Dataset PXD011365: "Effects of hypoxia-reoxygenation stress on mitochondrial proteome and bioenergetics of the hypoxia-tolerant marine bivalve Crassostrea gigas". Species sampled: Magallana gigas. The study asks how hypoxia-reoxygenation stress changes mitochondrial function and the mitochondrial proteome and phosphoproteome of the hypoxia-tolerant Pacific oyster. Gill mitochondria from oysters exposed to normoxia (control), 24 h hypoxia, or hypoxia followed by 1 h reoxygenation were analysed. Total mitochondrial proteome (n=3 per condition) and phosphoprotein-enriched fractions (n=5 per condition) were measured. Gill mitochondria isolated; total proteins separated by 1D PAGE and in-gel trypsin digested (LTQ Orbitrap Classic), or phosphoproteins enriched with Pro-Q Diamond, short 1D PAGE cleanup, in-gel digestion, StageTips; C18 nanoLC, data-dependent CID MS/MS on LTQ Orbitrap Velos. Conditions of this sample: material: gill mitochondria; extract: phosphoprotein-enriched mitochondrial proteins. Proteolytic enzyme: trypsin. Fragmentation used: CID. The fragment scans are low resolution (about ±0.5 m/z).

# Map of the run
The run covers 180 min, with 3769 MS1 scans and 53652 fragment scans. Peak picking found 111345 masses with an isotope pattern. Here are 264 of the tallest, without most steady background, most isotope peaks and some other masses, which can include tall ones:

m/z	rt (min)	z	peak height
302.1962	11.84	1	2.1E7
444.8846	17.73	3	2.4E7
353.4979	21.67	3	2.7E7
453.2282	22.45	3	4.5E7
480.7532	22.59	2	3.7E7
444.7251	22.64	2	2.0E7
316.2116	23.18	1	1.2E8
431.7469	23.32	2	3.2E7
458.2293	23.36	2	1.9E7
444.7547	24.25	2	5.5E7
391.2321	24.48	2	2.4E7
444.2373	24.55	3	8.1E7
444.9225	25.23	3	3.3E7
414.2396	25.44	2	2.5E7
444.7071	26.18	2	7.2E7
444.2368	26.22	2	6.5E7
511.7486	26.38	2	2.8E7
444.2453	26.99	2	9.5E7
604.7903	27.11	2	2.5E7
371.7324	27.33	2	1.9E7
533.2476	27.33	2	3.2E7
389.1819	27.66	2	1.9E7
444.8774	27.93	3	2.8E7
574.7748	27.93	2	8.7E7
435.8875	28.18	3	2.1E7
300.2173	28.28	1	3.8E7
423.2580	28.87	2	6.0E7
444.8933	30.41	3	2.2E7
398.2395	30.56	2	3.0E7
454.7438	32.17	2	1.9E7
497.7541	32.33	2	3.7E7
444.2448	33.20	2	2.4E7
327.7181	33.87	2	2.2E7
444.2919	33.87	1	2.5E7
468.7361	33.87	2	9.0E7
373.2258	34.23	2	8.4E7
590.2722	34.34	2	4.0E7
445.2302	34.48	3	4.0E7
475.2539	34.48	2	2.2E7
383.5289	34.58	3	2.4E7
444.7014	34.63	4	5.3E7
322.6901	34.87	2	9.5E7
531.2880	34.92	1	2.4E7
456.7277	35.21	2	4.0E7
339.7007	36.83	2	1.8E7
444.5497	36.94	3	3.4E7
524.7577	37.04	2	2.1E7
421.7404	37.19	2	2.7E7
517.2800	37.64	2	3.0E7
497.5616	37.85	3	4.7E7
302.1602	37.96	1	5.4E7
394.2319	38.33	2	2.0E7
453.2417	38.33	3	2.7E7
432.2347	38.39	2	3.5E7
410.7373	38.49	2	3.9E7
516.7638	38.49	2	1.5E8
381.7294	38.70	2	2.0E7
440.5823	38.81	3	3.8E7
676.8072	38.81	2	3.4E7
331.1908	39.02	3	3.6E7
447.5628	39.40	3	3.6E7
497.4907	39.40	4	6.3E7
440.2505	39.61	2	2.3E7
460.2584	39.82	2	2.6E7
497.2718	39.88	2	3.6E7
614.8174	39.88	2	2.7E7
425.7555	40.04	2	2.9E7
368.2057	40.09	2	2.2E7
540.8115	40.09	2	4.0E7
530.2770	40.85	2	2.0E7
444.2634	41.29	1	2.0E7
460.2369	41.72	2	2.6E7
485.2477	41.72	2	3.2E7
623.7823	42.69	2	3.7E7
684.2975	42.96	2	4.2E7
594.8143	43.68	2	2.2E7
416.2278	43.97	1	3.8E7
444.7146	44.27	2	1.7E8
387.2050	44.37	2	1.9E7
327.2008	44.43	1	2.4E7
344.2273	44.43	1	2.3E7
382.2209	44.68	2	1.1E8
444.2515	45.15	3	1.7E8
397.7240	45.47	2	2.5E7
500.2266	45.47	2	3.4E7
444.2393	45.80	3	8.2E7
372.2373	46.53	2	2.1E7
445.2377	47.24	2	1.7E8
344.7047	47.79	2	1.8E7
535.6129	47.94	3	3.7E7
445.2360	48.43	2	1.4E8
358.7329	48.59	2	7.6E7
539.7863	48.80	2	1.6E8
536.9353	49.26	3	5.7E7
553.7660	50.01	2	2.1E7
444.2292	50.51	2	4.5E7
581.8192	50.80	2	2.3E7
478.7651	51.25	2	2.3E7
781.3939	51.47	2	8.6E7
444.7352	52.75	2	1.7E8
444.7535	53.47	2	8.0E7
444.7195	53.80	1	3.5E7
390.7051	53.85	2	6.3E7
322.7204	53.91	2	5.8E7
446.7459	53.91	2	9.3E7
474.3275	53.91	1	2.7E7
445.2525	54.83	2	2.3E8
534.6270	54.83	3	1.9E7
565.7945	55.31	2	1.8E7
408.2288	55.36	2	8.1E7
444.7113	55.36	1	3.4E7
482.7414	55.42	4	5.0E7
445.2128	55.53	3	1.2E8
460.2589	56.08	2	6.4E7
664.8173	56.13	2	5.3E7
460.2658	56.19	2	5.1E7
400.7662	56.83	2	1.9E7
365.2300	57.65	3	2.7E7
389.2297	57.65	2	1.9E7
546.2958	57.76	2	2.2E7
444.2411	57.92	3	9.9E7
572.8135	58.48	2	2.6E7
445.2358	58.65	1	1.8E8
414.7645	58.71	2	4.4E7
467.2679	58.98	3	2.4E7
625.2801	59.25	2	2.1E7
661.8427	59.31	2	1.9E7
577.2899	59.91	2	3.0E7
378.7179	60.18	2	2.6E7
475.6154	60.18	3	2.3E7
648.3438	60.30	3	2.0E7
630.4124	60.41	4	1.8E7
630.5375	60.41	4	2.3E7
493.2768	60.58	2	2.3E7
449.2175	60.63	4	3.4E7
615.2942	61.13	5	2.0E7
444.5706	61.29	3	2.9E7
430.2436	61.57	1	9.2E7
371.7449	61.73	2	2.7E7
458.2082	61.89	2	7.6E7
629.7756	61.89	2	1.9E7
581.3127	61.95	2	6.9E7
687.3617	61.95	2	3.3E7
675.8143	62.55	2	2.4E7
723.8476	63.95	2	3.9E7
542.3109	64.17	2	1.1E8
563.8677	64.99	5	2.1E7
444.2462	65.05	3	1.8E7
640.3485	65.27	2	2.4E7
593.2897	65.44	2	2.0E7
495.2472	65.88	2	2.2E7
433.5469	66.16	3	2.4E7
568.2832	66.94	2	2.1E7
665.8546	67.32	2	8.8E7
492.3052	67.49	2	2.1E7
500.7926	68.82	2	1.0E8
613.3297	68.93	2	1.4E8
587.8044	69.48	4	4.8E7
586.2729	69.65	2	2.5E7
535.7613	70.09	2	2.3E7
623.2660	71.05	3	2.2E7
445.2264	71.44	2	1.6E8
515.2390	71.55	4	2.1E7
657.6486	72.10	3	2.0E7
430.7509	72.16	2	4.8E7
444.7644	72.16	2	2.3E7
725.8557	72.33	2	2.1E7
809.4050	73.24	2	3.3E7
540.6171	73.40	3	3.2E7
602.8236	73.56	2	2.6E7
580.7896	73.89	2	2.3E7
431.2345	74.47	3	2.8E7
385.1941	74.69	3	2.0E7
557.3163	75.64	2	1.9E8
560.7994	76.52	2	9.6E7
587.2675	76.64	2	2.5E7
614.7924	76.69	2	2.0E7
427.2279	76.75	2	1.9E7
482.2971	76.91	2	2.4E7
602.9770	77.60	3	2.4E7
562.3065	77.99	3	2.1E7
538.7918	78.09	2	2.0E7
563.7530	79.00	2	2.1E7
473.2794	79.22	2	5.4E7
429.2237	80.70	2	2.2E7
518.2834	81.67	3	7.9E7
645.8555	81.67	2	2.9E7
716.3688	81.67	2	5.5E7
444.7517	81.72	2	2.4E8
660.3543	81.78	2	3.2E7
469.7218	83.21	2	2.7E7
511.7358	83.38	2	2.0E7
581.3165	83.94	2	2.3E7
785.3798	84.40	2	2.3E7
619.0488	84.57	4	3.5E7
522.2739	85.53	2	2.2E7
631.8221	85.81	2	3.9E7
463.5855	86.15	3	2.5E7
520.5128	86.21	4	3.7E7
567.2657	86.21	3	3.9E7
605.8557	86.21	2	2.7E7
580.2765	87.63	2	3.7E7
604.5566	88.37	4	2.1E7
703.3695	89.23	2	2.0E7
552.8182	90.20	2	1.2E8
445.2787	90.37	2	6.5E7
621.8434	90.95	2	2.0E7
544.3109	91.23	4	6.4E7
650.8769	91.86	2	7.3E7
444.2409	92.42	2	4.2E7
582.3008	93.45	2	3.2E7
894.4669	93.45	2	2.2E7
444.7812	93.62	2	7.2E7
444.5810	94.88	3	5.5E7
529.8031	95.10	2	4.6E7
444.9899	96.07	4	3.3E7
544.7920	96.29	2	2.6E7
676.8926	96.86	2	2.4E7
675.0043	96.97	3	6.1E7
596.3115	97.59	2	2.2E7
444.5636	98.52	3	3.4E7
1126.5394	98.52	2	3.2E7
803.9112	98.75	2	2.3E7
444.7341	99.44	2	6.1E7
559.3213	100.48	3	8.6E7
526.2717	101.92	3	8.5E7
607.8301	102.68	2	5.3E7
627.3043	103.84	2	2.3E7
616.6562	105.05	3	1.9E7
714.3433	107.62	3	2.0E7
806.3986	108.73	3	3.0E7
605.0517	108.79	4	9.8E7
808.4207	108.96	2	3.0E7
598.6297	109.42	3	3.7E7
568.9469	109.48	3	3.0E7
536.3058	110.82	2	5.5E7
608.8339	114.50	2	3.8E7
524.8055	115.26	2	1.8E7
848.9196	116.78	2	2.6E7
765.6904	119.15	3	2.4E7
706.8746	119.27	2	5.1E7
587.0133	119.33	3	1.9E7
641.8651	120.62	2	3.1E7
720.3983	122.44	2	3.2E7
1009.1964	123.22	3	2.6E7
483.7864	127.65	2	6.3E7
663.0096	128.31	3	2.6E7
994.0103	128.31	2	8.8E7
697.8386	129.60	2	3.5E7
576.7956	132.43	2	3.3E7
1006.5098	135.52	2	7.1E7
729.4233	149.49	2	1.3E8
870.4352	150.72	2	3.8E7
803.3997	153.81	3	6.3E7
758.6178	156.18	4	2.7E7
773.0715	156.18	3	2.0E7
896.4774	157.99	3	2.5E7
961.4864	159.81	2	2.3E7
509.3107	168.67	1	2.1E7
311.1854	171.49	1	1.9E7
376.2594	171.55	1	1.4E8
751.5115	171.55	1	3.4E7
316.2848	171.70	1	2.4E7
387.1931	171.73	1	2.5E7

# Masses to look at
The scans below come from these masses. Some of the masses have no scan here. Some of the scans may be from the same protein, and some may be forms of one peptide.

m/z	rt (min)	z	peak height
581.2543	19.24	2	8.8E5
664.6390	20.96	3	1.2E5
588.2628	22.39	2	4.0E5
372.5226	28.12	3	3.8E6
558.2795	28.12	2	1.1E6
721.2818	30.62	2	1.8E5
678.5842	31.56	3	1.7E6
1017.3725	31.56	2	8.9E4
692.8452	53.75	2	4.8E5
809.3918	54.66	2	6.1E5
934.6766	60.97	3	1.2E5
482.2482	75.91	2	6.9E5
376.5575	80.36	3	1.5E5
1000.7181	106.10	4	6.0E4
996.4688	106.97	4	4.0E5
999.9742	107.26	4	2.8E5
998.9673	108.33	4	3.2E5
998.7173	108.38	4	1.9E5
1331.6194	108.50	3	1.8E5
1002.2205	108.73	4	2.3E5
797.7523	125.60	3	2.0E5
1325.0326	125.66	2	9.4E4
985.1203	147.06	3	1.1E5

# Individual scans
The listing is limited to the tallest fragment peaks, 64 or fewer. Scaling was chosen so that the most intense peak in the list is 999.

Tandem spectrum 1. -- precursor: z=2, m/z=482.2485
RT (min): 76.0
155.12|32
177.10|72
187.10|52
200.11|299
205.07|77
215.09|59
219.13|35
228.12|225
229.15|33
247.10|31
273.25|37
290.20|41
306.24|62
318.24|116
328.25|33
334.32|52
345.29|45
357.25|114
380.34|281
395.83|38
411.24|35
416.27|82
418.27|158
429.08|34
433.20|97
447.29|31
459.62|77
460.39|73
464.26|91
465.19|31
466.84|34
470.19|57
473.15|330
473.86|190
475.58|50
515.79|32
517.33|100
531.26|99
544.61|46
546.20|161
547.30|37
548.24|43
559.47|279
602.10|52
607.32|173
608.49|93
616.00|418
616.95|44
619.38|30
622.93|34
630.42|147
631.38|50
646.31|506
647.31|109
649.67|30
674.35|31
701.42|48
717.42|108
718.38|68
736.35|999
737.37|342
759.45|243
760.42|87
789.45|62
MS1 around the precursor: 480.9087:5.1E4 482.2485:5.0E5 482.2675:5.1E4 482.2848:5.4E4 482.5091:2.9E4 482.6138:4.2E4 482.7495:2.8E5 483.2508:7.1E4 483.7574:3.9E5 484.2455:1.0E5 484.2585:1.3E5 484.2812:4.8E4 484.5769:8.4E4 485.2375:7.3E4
Hits:
- GFIDIQDR, probability 90%
Peak assignments:
418.27 y3
531.26 y4
646.31 y5
759.45 y6
380.34 y6++
205.07 b2
318.24 b3
433.20 b4
546.20 b5
674.35 b6
789.45 b7
187.10 b2-H2O
177.10 a2
473.15 prec-H2O++
547.30 b5 M+1
647.31 y5 M+1
760.42 y6 M+1

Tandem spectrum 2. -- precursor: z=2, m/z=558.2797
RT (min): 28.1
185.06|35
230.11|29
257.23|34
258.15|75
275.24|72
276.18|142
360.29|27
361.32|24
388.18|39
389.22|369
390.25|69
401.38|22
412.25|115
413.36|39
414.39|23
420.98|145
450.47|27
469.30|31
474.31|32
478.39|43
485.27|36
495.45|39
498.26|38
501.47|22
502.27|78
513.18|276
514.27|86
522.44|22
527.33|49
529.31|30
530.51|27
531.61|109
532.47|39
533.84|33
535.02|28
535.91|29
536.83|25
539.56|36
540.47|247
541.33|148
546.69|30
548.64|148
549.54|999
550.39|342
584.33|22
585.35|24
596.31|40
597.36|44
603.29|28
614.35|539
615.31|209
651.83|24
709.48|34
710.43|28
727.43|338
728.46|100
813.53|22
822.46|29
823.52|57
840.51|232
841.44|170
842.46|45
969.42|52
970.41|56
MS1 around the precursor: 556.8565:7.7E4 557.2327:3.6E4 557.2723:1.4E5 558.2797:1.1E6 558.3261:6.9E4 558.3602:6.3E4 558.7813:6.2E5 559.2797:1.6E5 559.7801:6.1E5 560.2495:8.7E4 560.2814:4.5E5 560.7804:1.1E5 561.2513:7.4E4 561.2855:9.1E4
Hits:
- C(+57.02)DLLTTHQK, probability 99%
Peak assignments:
275.24 y2
412.25 y3
513.18 y4
614.35 y5
727.43 y6
840.51 y7
420.98 y7++
276.18 b2
389.22 b3
502.27 b4
603.29 b5
841.44 b7
969.42 b8
596.31 y5-H2O
597.36 y5-NH3
709.48 y6-H2O
822.46 y7-H2O
585.35 b5-H2O
549.54 prec-H2O++
390.25 b3 M+1
413.36 y3 M+1
514.27 y4 M+1
615.31 y5 M+1
728.46 y6 M+1
842.46 b7 M+1

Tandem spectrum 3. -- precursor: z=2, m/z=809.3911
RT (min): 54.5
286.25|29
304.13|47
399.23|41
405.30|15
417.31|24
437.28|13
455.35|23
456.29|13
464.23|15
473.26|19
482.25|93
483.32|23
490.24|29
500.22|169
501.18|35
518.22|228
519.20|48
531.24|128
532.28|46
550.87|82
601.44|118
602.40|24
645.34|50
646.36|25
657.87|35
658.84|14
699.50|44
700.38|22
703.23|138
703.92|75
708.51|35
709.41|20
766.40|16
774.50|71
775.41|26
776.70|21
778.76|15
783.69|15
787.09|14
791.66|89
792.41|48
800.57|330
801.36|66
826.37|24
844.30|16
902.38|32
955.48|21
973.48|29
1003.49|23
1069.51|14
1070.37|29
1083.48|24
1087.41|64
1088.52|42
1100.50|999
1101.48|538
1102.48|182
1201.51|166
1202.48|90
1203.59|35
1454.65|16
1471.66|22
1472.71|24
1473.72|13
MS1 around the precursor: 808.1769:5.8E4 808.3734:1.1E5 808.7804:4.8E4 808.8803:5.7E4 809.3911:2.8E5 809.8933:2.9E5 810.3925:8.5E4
Hits:
- SDTLTPTQENPC(+71.04)LK, probability 70%
Peak assignments:
531.24 y4
645.34 y5
774.50 y6
902.38 y7
1003.49 y8
1100.50 y9
550.87 y9++
1201.51 y10
601.44 y10++
657.87 y11++
708.51 y12++
304.13 b3
518.22 b5
973.48 b9
1087.41 b10
1471.66 b13
1083.48 y9-NH3
399.23 b4-H2O
500.22 b5-H2O
826.37 b8-H2O
955.48 b9-H2O
1070.37 b10-NH3
1454.65 b13-NH3
490.24 a5
800.57 prec-H2O++
519.20 b5 M+1
532.28 y4 M+1
646.36 y5 M+1
775.41 y6 M+1
1088.52 b10 M+1
1101.48 y9 M+1
1202.48 y10 M+1
1472.71 b13 M+1

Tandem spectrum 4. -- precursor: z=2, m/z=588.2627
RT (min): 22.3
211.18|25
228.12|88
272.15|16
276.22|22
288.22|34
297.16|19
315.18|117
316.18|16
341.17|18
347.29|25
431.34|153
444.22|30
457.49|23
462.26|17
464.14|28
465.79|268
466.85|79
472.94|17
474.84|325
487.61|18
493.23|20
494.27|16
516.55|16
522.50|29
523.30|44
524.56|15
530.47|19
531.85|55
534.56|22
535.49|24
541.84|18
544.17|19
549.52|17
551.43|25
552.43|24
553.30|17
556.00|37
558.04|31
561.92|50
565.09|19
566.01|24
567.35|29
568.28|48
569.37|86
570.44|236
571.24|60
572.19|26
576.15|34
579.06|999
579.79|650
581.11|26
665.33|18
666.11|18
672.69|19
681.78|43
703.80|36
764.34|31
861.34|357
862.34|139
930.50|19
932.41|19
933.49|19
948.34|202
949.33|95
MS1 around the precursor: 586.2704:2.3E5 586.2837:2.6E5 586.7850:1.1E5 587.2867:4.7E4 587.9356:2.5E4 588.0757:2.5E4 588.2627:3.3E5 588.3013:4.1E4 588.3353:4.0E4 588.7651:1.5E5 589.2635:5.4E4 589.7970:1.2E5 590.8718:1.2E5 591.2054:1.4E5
Hits:
- INSPC(+71.04)PGC(+57.02)EK, probability 75%
Peak assignments:
276.22 y2
493.23 y4
764.34 y6
861.34 y7
431.34 y7++
948.34 y8
474.84 y8++
531.85 y9++
228.12 b2
315.18 b3
465.79 y8-H2O++
211.18 b2-NH3
568.28 b5-H2O
569.37 b5-NH3
579.06 prec-H2O++
862.34 y7 M+1
949.33 y8 M+1

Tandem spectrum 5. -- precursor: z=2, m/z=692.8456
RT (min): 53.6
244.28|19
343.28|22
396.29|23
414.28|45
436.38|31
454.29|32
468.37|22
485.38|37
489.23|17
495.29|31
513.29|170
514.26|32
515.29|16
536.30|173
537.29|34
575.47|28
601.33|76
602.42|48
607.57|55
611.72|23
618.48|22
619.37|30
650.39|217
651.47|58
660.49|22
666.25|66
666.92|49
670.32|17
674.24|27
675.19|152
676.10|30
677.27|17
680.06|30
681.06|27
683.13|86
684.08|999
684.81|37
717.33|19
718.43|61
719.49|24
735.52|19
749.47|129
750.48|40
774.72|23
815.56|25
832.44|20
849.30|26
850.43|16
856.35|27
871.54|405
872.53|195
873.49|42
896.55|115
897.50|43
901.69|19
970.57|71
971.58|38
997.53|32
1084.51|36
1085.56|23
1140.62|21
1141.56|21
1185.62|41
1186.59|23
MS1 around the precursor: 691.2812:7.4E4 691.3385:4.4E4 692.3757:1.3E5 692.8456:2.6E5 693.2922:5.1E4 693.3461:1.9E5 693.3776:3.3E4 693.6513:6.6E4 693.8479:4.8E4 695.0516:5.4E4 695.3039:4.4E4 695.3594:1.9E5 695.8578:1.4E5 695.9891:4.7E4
Hits:
- QATSTFVNPTYR, probability 99%
Peak assignments:
536.30 y4
650.39 y5
749.47 y6
896.55 y7
997.53 y8
1084.51 y9
1185.62 y10
735.52 b7
619.37 b6-NH3
718.43 b7-NH3
832.44 b8-NH3
684.08 prec-H2O++
537.29 y4 M+1
651.47 y5 M+1
719.49 b7-NH3 M+1
750.48 y6 M+1
897.50 y7 M+1
1085.56 y9 M+1
1186.59 y10 M+1

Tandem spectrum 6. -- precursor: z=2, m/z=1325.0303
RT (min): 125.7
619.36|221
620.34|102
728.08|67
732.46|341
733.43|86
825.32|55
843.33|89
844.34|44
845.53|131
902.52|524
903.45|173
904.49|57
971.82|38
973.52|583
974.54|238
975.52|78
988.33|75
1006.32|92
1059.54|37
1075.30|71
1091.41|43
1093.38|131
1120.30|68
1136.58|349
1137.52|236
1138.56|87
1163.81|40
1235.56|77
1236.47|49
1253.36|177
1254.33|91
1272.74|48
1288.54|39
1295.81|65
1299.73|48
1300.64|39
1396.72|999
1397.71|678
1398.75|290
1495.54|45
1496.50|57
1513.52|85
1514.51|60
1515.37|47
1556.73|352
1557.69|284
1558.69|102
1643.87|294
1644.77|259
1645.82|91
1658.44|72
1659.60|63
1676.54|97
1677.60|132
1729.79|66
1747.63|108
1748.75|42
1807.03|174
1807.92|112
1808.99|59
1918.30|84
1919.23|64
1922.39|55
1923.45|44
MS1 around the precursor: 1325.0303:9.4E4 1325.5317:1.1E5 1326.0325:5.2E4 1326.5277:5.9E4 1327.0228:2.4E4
Hits:
- YC(+57.02)EC(+57.02)DDYSC(+57.02)PYYAGLIC(+57.02)GGLGR, probability 99%
Peak assignments:
619.36 y6
732.46 y7
845.53 y8
902.52 y9
973.52 y10
1136.58 y11
1299.73 y12
1396.72 y13
1556.73 y14
1643.87 y15
1807.03 y16
843.33 b6
1006.32 b7
1093.38 b8
1253.36 b9
1513.52 b11
1676.54 b12
1747.63 b13
825.32 b6-H2O
988.33 b7-H2O
1075.30 b8-H2O
1495.54 b11-H2O
1496.50 b11-NH3
1658.44 b12-H2O
620.34 y6 M+1
733.43 y7 M+1
844.34 b6 M+1
903.45 y9 M+1
974.54 y10 M+1
1137.52 y11 M+1
1254.33 b9 M+1
1300.64 y12 M+1
1397.71 y13 M+1
1514.51 b11 M+1
1557.69 y14 M+1
1644.77 y15 M+1
1748.75 b13 M+1
1807.92 y16 M+1

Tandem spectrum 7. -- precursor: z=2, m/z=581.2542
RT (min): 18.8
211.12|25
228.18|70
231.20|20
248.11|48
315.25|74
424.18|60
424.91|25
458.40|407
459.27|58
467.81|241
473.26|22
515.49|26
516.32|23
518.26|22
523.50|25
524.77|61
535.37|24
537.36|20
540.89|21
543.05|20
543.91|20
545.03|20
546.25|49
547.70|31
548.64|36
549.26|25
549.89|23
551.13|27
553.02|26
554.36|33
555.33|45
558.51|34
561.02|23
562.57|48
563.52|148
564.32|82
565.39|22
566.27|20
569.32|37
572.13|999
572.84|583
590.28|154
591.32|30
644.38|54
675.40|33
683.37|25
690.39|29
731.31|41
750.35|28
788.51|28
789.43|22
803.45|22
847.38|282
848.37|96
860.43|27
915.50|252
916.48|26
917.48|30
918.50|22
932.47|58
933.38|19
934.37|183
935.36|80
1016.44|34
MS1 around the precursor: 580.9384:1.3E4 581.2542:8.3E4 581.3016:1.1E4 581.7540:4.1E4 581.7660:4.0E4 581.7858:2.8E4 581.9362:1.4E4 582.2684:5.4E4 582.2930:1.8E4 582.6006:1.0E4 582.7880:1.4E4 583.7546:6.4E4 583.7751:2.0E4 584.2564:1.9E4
Hits:
- INSPC(+57.02)PGC(+57.02)EK, probability 99%
Peak assignments:
590.28 y5
750.35 y6
847.38 y7
424.18 y7++
934.37 y8
467.81 y8++
524.77 y9++
228.18 b2
315.25 b3
211.12 b2-NH3
554.36 b5-H2O
555.33 b5-NH3
572.13 prec-H2O++
591.32 y5 M+1
848.37 y7 M+1
935.36 y8 M+1

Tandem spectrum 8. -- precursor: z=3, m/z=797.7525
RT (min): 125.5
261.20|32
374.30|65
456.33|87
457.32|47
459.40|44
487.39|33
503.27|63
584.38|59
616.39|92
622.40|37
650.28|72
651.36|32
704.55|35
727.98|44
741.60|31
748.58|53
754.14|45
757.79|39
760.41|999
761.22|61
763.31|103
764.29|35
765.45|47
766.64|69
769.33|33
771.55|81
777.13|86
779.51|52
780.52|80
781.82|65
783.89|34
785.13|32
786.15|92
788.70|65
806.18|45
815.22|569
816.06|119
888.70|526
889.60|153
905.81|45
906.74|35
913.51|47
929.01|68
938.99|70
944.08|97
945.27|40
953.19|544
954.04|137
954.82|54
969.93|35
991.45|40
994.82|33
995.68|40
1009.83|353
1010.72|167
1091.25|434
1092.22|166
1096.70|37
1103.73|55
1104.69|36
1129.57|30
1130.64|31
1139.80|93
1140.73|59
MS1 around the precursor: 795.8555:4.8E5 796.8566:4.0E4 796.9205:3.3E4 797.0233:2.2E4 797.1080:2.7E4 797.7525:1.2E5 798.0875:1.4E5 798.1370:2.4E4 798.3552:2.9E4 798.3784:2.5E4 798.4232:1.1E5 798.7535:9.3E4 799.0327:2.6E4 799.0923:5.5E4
Hits:
- IPYLEFPTSTLTDLSEKPSPR, probability 99%
Peak assignments:
456.33 y4
584.38 y5
913.51 y8
1129.57 y10
766.64 y14++
815.22 y15++
888.70 y16++
953.19 y17++
1009.83 y18++
1091.25 y19++
1139.80 y20++
760.41 y20+++
374.30 b3
487.39 b4
616.39 b5
763.31 b6
944.08 y17-H2O++
764.29 b6 M+1

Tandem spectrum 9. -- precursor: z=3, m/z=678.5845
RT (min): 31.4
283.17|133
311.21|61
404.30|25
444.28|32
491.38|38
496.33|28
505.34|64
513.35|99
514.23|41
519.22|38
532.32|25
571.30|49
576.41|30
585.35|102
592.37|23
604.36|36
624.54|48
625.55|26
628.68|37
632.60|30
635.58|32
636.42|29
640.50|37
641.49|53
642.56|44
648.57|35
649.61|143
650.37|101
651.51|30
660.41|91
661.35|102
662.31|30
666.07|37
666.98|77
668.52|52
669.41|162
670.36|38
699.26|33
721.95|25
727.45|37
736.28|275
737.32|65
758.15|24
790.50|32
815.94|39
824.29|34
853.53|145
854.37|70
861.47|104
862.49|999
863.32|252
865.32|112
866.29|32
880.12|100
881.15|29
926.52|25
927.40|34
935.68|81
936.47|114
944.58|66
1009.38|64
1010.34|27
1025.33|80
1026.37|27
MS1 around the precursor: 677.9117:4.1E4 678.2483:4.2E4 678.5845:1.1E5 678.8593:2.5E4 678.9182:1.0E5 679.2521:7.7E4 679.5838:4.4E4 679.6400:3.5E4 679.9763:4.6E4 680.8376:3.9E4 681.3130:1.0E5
Hits:
- YFGSHC(+57.02)QEC(+57.02)EGC(+57.02)DQEK, probability 99%
Peak assignments:
404.30 y3
519.22 y4
736.28 y6
865.32 y7
1025.33 y8
513.35 y8++
862.49 y14++
311.21 b2
592.37 b5
1009.38 b8
585.35 b9++
649.61 b10++
815.94 b13++
880.12 b14++
661.35 y5-H2O
853.53 y14-H2O++
669.41 b11-H2O++
283.17 a2
737.32 y6 M+1
866.29 y7 M+1
1010.34 b8 M+1
1026.37 y8 M+1

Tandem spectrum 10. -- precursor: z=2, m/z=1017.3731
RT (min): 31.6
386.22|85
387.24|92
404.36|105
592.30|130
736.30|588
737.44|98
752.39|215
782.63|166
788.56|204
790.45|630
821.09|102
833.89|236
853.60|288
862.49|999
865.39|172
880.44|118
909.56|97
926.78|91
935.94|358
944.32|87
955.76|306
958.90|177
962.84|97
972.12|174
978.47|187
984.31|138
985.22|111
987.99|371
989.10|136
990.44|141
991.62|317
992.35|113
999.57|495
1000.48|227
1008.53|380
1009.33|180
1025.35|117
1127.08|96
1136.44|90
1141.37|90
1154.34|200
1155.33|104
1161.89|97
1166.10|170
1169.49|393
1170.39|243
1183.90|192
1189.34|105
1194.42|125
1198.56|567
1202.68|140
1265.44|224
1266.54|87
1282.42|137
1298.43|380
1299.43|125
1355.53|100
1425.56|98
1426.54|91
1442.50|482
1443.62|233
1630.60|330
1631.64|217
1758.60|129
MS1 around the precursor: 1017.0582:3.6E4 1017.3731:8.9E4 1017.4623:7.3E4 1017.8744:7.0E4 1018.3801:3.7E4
The same neutral mass as scan 9, in a different charge state and at about the same time. Shared peaks include that scan's b5, y3, y6, y7, y8 and y14++.
Hits:
- YFGSHC(+57.02)QEC(+57.02)EGC(+57.02)DQEK, probability 99%
Peak assignments:
404.36 y3
736.30 y6
865.39 y7
1025.35 y8
1154.34 y9
1282.42 y10
1442.50 y11
790.45 y12++
833.89 y13++
862.49 y14++
935.94 y15++
592.30 b5
752.39 b6
880.44 b7
1169.49 b9
1298.43 b10
1355.53 b11
1630.60 b13
1758.60 b14
386.22 y3-H2O
387.24 y3-NH3
1136.44 y9-H2O
1265.44 y10-NH3
1425.56 y11-NH3
992.35 b8-NH3
1008.53 prec-H2O++
737.44 y6 M+1
1155.33 y9 M+1
1170.39 b9 M+1
1266.54 y10-NH3 M+1
1299.43 b10 M+1
1426.54 y11-NH3 M+1
1443.62 y11 M+1
1631.64 b13 M+1

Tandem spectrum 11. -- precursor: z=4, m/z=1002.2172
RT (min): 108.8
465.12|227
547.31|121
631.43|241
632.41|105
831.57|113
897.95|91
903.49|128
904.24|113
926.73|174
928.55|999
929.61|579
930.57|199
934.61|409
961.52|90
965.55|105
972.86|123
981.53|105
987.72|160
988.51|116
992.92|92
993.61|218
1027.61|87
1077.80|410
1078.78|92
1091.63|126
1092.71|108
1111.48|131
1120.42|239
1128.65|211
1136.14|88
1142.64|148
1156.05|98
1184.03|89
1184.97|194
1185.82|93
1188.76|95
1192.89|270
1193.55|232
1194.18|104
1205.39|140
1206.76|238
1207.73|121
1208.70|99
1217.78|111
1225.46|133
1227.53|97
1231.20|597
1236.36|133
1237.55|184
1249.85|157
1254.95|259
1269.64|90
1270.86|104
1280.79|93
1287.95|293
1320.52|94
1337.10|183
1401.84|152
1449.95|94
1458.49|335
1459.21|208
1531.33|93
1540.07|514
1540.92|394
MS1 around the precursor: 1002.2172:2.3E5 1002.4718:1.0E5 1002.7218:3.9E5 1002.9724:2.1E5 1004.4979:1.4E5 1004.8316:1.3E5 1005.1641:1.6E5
Hits:
- LGGIIQPNDGNC(+71.04)HLSPDGMYTESSNQDYPSISQVAVK, probability 30%
Peak assignments:
631.43 y6
831.57 y8
928.55 y9
1091.63 y10
1206.76 y11
965.55 b10
1077.80 b20++
1192.89 b22++
1236.36 b23++
1458.49 b27++
1540.07 b28++
1188.76 y11-H2O
632.41 y6 M+1
929.61 y9 M+1
1092.71 y10 M+1
1207.73 y11 M+1

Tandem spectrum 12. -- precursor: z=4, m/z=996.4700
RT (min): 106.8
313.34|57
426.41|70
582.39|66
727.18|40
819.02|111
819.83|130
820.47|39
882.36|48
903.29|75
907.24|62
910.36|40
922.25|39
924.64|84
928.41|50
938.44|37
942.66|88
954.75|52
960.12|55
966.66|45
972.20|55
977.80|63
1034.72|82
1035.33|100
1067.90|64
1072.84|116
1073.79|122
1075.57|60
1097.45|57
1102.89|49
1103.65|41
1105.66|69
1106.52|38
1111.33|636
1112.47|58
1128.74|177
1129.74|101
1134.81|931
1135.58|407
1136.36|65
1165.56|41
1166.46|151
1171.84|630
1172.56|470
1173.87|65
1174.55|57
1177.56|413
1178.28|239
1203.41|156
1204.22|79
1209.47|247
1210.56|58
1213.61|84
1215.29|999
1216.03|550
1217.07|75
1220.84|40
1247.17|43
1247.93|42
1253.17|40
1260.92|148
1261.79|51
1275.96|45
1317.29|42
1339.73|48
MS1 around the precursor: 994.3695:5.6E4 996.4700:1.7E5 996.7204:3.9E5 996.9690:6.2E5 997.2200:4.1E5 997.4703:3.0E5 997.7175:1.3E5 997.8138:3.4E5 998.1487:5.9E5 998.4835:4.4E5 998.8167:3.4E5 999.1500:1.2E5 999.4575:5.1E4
Hits:
- LGGILQANDGNC(+57.02)HLDSNGMYTDSSNKDYPSLSQIAVK, probability 99%
Peak assignments:
942.66 y9
1105.66 y10
1220.84 y11
819.02 y15++
1073.79 y19++
1203.41 y22++
1317.29 y24++
1034.72 y28+++
1072.84 y29+++
1134.81 y31+++
1177.56 y32+++
1215.29 y33+++
582.39 b6
882.36 b9
1213.61 b12
924.64 y9-H2O
1128.74 y31-H2O+++
1035.33 b11-H2O
1260.92 y23++ or b24++
1106.52 y10 M+1

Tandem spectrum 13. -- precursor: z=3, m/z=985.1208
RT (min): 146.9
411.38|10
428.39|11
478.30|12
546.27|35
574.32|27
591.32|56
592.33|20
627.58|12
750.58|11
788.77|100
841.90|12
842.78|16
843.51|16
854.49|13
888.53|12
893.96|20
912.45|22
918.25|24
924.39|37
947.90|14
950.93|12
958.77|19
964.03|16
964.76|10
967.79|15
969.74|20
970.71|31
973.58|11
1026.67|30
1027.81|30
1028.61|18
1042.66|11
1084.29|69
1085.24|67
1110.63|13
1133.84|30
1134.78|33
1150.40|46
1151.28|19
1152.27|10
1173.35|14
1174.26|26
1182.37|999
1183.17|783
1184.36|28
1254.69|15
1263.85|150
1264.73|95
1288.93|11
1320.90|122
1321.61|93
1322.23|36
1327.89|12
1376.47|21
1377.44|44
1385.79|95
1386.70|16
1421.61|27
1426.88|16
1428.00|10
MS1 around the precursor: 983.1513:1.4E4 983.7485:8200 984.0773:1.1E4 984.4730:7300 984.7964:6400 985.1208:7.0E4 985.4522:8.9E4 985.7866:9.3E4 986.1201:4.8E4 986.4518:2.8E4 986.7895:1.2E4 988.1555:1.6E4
Hits:
- LAENYPVDLYYLMDLSNSM(+15.99)ADDKEK, probability 60%
- LAENYPVDLYYLM(+15.99)DLSNSMADDKEK, probability 30%
These differ only in where the modification sits.
Peak assignments (first sequence):
1026.67 y17++
1084.29 y18++
1133.84 y19++
1182.37 y20++
788.77 y20+++
1263.85 y21++
1320.90 y22++
591.32 b5
574.32 b5-NH3
592.33 b5 M+1

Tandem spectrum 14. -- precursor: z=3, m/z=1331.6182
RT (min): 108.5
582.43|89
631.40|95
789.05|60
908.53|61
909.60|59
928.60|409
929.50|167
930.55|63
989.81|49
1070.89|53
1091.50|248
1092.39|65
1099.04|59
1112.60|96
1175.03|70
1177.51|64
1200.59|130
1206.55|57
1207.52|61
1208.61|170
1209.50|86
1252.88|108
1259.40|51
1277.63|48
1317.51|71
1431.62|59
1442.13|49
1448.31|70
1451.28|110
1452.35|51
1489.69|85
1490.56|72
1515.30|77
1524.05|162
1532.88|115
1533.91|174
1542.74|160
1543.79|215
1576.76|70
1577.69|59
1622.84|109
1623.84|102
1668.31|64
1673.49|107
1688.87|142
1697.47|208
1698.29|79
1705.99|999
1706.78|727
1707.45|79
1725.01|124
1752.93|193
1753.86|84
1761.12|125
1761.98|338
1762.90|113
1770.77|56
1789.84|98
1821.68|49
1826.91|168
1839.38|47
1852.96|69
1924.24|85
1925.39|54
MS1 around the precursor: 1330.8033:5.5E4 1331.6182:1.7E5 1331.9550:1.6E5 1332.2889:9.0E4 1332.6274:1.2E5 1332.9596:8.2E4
Hits:
- LGGIIQPNDGNC(+57.02)HLSPDGMYTESSNQDYPSISQVAVK with an M+1 precursor, probability 40%
- LGGIIQPN(+0.98)DGNC(+57.02)HLSPDGMYTESSNQDYPSISQVAVK, probability 25%
- LGGIIQPNDGN(+0.98)C(+57.02)HLSPDGMYTESSNQDYPSISQVAVK, probability 15%
Peak assignments (first sequence):
631.40 y6
928.60 y9
1091.50 y10
1206.55 y11
1622.84 y15
1852.96 y17
1208.61 y22++
1542.74 y28++
1705.99 y31++
582.43 b6
908.53 b9
1489.69 b14
1576.76 b15
789.05 b15++
1451.28 b27++
1532.88 b28++
1725.01 b32++
1431.62 y13-NH3
1448.31 y26-H2O++
1533.91 y28-H2O++
1770.77 b17-H2O
1442.13 b27-H2O++
1524.05 b28-H2O++ or b28-NH3++
929.50 y9 M+1
1092.39 y10 M+1
1490.56 b14 M+1
1577.69 b15 M+1
1623.84 y15 M+1

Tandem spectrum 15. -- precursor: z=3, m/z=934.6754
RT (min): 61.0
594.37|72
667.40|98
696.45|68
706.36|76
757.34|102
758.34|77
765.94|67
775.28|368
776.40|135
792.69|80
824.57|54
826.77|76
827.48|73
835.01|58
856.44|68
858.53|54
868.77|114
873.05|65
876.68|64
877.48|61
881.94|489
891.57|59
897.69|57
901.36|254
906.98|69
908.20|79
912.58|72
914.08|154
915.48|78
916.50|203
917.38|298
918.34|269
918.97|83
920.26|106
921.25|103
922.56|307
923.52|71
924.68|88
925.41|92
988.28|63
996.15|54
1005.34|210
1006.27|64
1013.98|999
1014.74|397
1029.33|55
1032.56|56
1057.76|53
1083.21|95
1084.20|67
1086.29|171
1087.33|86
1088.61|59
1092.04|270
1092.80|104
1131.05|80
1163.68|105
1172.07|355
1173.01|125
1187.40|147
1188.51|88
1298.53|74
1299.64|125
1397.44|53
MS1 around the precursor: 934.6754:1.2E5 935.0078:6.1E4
Hits:
- GQC(+57.02)IC(+57.02)GVC(+57.02)NC(+57.02)NSGFTGDSC(+57.02)GC(+57.02)STDK with an M+1 precursor, probability 80%
Peak assignments:
667.40 y6
914.08 y8
1029.33 y9
1086.29 y10
1187.40 y11
594.37 y11++
696.45 y13++
1013.98 y18++
1092.04 y20++
1172.07 y21++
775.28 b7
858.53 b15++
1299.64 y23-H2O++
757.34 b7-H2O
917.38 b8-H2O
776.40 b7 M+1
1087.33 y10 M+1
1188.51 y11 M+1

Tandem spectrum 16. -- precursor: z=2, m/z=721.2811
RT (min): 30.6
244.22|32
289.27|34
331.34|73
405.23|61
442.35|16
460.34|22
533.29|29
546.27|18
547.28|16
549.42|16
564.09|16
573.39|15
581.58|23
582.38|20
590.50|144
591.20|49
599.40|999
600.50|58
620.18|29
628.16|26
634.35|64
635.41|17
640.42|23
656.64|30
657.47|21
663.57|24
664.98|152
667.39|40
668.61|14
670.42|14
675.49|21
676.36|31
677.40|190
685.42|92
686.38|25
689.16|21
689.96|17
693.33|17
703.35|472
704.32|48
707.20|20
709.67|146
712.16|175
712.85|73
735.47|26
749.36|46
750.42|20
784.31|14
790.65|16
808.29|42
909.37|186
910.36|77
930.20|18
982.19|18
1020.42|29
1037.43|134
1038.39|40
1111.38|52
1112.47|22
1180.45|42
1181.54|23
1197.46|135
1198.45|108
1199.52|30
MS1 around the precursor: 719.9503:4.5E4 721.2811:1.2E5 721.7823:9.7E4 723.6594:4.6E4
Hits:
- LMC(+57.02)QC(+71.04)DC(+57.02)ESPK, probability 90%
Peak assignments:
244.22 y2
331.34 y3
460.34 y4
735.47 y6
909.37 y7
1037.43 y8
1197.46 y9
599.40 y9++
664.98 y10++
405.23 b3
533.29 b4
1111.38 b8
1198.45 b9
1020.42 y8-NH3
590.50 y9-H2O++
712.16 prec-H2O++
910.36 y7 M+1
1038.39 y8 M+1
1112.47 b8 M+1
1199.52 b9 M+1

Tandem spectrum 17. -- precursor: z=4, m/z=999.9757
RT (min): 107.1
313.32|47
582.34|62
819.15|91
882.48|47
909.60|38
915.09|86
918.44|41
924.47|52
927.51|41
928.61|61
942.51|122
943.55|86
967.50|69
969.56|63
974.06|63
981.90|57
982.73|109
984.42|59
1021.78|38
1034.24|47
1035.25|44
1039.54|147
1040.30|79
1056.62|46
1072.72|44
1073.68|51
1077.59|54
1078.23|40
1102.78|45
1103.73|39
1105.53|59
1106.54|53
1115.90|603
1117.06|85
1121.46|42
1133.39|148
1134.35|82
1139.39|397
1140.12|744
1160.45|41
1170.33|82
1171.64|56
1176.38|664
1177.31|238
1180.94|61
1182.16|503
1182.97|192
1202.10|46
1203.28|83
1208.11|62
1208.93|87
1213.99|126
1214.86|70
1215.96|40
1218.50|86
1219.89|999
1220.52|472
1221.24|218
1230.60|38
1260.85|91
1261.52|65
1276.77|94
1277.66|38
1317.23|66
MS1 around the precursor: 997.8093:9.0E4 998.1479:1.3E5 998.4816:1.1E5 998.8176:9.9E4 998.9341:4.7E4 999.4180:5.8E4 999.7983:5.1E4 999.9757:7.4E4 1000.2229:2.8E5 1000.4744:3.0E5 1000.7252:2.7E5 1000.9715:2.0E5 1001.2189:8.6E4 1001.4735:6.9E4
Against scan 12, this peptide measures about 14.02 Da heavier. Recurring here: that scan's b6, b9, y9, y10, y11, y15++, y22++ and y24++. Shifted by that mass, divided by the ion's charge: scan 12's y28+++ to 1039.54, y31+++ to 1139.39, y32+++ to 1182.16, y33+++ to 1219.89.
Hits:
- LGGILQANDGNC(+71.04)HLDSNGMYTDSSNKDYPSLSQIAVK, probability 65%
Peak assignments:
942.51 y9
1105.53 y10
1220.52 y11
819.15 y15++
1102.78 y20++
1203.28 y22++
1260.85 y23++
1317.23 y24++
1039.54 y28+++
1115.90 y30+++
1139.39 y31+++
1182.16 y32+++
1219.89 y33+++
582.34 b6
882.48 b9
1180.94 b22++
1133.39 y31-H2O+++
943.55 y9 M+1

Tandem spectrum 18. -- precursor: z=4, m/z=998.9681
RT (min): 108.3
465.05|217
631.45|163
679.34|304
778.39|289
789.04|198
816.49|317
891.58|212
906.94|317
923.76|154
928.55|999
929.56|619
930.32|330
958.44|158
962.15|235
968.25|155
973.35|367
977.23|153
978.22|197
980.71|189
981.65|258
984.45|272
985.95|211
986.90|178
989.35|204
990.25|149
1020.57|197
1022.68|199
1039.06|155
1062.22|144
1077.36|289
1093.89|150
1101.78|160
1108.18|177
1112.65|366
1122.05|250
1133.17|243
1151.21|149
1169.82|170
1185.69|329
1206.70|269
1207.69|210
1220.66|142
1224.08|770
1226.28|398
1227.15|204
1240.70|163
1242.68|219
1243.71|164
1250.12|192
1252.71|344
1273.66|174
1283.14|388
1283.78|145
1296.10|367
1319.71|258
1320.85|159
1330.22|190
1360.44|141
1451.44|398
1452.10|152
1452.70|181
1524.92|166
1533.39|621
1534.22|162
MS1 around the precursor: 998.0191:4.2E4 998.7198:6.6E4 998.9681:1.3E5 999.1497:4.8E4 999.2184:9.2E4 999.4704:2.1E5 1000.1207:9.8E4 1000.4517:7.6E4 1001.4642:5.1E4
Hits:
- LGGIIQPNDGNC(+57.02)HLSPDGMYTESSNQDYPSISQVAVK with an M+1 precursor, probability 45%
- LGGIIQPNDGN(+0.98)C(+57.02)HLSPDGMYTESSNQDYPSISQVAVK, probability 10%
- LGGIIQPN(+0.98)DGNC(+57.02)HLSPDGMYTESSNQDYPSISQVAVK, probability 10%
- LGGIIQPNDGNC(+57.02)HLSPDGMYTESSN(+0.98)QDYPSISQVAVK, probability 5%
Peak assignments (first sequence):
631.45 y6
928.55 y9
465.05 y9++
1206.70 y11
679.34 b7
789.04 b15++
923.76 b18++
989.35 b19++
1185.69 b22++
1451.44 b27++
1151.21 y21-H2O++
929.56 y9 M+1
1207.69 y11 M+1

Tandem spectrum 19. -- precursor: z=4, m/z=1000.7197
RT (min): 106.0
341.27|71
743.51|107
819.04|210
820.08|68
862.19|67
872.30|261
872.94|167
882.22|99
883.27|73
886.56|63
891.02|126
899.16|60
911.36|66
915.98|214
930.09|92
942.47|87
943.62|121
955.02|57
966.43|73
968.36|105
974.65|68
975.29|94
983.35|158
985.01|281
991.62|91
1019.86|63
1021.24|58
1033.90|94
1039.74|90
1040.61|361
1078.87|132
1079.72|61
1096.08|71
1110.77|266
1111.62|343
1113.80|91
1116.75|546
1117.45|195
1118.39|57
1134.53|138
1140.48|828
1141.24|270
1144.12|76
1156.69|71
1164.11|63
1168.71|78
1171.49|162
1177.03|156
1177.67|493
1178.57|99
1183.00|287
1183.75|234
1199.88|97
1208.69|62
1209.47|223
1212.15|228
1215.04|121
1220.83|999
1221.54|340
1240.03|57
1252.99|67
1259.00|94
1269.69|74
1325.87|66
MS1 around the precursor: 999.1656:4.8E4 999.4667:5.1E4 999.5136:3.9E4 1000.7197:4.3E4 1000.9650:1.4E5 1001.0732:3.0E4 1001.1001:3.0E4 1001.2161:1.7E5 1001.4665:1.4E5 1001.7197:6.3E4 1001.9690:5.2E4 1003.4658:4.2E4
Hits:
- LGGILQANDGNC(+57.02)HLDSNGM(+15.99)YTDSSNKDYPSLSQIAVK with an M+1 precursor, probability 35%
- LGGILQANDGNC(+57.02)HLDSN(+0.98)GM(+15.99)YTDSSNKDYPSLSQIAVK, probability 20%
Peak assignments (first sequence):
942.47 y9
1220.83 y11
819.04 y15++
1110.77 y20++
341.27 b4

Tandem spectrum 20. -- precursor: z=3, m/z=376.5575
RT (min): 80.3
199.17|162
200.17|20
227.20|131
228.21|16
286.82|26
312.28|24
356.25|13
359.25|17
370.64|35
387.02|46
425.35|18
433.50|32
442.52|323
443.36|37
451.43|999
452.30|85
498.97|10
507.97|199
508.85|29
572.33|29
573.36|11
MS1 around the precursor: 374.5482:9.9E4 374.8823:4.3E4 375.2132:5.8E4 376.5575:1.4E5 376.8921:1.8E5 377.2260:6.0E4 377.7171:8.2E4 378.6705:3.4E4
Hits:
- LLETVFIHR, probability 99%
Peak assignments:
312.28 y2
572.33 y4
286.82 y4++
387.02 y6++
451.43 y7++
507.97 y8++
227.20 b2
356.25 b3
442.52 y7-H2O++
199.17 a2
370.64 prec-H2O+++
573.36 y4 M+1

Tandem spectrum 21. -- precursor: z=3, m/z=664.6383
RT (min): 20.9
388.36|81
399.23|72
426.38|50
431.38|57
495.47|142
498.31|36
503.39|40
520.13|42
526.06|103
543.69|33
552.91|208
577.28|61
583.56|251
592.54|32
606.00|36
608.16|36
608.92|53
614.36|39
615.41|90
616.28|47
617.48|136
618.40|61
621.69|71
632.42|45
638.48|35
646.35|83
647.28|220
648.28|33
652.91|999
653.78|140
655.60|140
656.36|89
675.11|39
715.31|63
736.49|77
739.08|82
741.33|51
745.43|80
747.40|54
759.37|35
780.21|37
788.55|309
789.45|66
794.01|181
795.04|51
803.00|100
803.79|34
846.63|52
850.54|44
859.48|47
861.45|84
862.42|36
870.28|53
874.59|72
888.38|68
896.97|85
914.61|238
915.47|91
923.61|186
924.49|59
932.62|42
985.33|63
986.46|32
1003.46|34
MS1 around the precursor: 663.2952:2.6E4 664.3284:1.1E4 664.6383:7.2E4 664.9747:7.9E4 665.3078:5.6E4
Hits: no reliable match

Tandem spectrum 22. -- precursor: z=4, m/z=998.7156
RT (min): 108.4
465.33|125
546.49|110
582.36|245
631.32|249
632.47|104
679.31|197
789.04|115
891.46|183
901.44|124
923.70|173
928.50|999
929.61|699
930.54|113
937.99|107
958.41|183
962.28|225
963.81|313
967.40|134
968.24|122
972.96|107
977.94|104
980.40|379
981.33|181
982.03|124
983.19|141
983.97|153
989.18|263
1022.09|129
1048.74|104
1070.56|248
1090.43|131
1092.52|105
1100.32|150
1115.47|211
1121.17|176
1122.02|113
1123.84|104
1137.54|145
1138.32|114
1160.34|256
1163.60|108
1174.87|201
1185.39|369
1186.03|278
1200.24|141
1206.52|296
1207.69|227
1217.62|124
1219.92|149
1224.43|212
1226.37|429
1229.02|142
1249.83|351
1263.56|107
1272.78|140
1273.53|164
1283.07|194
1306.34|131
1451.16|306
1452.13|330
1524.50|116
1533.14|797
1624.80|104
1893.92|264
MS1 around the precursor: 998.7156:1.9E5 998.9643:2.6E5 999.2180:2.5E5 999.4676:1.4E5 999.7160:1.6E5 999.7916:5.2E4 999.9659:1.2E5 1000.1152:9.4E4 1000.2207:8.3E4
Hits:
- LGGIIQPNDGNC(+57.02)HLSPDGMYTESSNQDYPSISQVAVK, probability 90%
Peak assignments:
631.32 y6
928.50 y9
546.49 y10++
1206.52 y11
1160.34 y21++
1137.54 y31+++
582.36 b6
679.31 b7
789.04 b15++
923.70 b18++
989.18 b19++
1070.56 b20++
1121.17 b21++
1185.39 b22++
1229.02 b23++
1272.78 b24++
1451.16 b27++
1533.14 b28++
1624.80 b30++
891.46 b9-NH3
1263.56 b24-H2O++
980.40 b19-H2O++ or b19-NH3++
632.47 y6 M+1
929.61 y9 M+1
1207.69 y11 M+1

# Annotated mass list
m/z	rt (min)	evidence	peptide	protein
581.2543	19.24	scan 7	INSPC(+57.02)PGC(+57.02)EK	Integrin beta (A0A8W8MDA9)
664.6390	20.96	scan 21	unknown	-
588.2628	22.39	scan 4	INSPC(+71.04)PGC(+57.02)EK (uncertain)	Integrin beta (A0A8W8MDA9), if the peptide is right
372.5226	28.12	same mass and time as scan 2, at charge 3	C(+57.02)DLLTTHQK	Integrin beta (A0A8W8MDA9)
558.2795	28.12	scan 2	C(+57.02)DLLTTHQK	Integrin beta (A0A8W8MDA9)
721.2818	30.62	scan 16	LMC(+57.02)QC(+71.04)DC(+57.02)ESPK	Integrin beta (A0A8W8MDA9)
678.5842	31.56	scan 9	YFGSHC(+57.02)QEC(+57.02)EGC(+57.02)DQEK	Integrin beta (A0A8W8MDA9)
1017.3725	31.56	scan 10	YFGSHC(+57.02)QEC(+57.02)EGC(+57.02)DQEK	Integrin beta (A0A8W8MDA9)
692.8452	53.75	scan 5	QATSTFVNPTYR	Integrin beta (A0A8W8MDA9)
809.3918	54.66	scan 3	SDTLTPTQENPC(+71.04)LK (uncertain)	a variant or close relative of Integrin beta (A0A8W8MDA9), if the peptide is right
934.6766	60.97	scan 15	GQC(+57.02)IC(+57.02)GVC(+57.02)NC(+57.02)NSGFTGDSC(+57.02)GC(+57.02)STDK with an M+1 precursor (uncertain)	Integrin beta (A0A8W8MDA9), if the peptide is right
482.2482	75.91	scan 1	GFIDIQDR	Sulfotransferase domain-containing protein (A0A8W8J1Y0)
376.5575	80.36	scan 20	LLETVFIHR	very-long-chain enoyl-CoA reductase (K1QQE6)
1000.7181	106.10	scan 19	LGGILQANDGNC(+57.02)HLDSNGM(+15.99)YTDSSNKDYPSLSQIAVK with an M+1 precursor (only a guess)	Integrin beta (A0A8W8MDA9), if the peptide is right
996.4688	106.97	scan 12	LGGILQANDGNC(+57.02)HLDSNGMYTDSSNKDYPSLSQIAVK	Integrin beta (A0A8W8MDA9)
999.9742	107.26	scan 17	LGGILQANDGNC(+71.04)HLDSNGMYTDSSNKDYPSLSQIAVK (uncertain)	Integrin beta (A0A8W8MDA9), if the peptide is right
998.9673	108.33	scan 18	LGGIIQPNDGNC(+57.02)HLSPDGMYTESSNQDYPSISQVAVK with an M+1 precursor (only a guess)	Integrin beta (A0A8W8MDA9), if the peptide is right
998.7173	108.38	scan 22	LGGIIQPNDGNC(+57.02)HLSPDGMYTESSNQDYPSISQVAVK	Integrin beta (A0A8W8MDA9)
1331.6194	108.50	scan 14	LGGIIQPNDGNC(+57.02)HLSPDGMYTESSNQDYPSISQVAVK with an M+1 precursor (only a guess)	Integrin beta (A0A8W8MDA9), if the peptide is right
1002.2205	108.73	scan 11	LGGIIQPNDGNC(+71.04)HLSPDGMYTESSNQDYPSISQVAVK (only a guess)	Integrin beta (A0A8W8MDA9), if the peptide is right
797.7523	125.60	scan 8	IPYLEFPTSTLTDLSEKPSPR	Sulfotransferase domain-containing protein (A0A8W8J1Y0)
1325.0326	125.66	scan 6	YC(+57.02)EC(+57.02)DDYSC(+57.02)PYYAGLIC(+57.02)GGLGR	Integrin beta (A0A8W8MDA9)
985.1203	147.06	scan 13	LAENYPVDLYYLMDLSNSM(+15.99)ADDKEK (site uncertain)	Integrin beta (A0A8W8MDA9)

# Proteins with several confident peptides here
- Scans 1 and 8: 2 peptides of Sulfotransferase domain-containing protein (A0A8W8J1Y0, Magallana gigas). These scans cover residues 87-94 and 167-187 of its 387 residues.
- Scans 2, 5, 6, 7, 9, 10, 12, 13, 16 and 22: 9 peptides of Integrin beta (A0A8W8MDA9, Magallana gigas). These scans cover residues 29-65, 369-384, 637-645, 706-730, 772-781, 857-893, 1026-1036, 1123-1144 and 1349-1360 of its 1361 residues. Scans 3, 4, 11, 14, 15, 17, 18 and 19 may belong here too.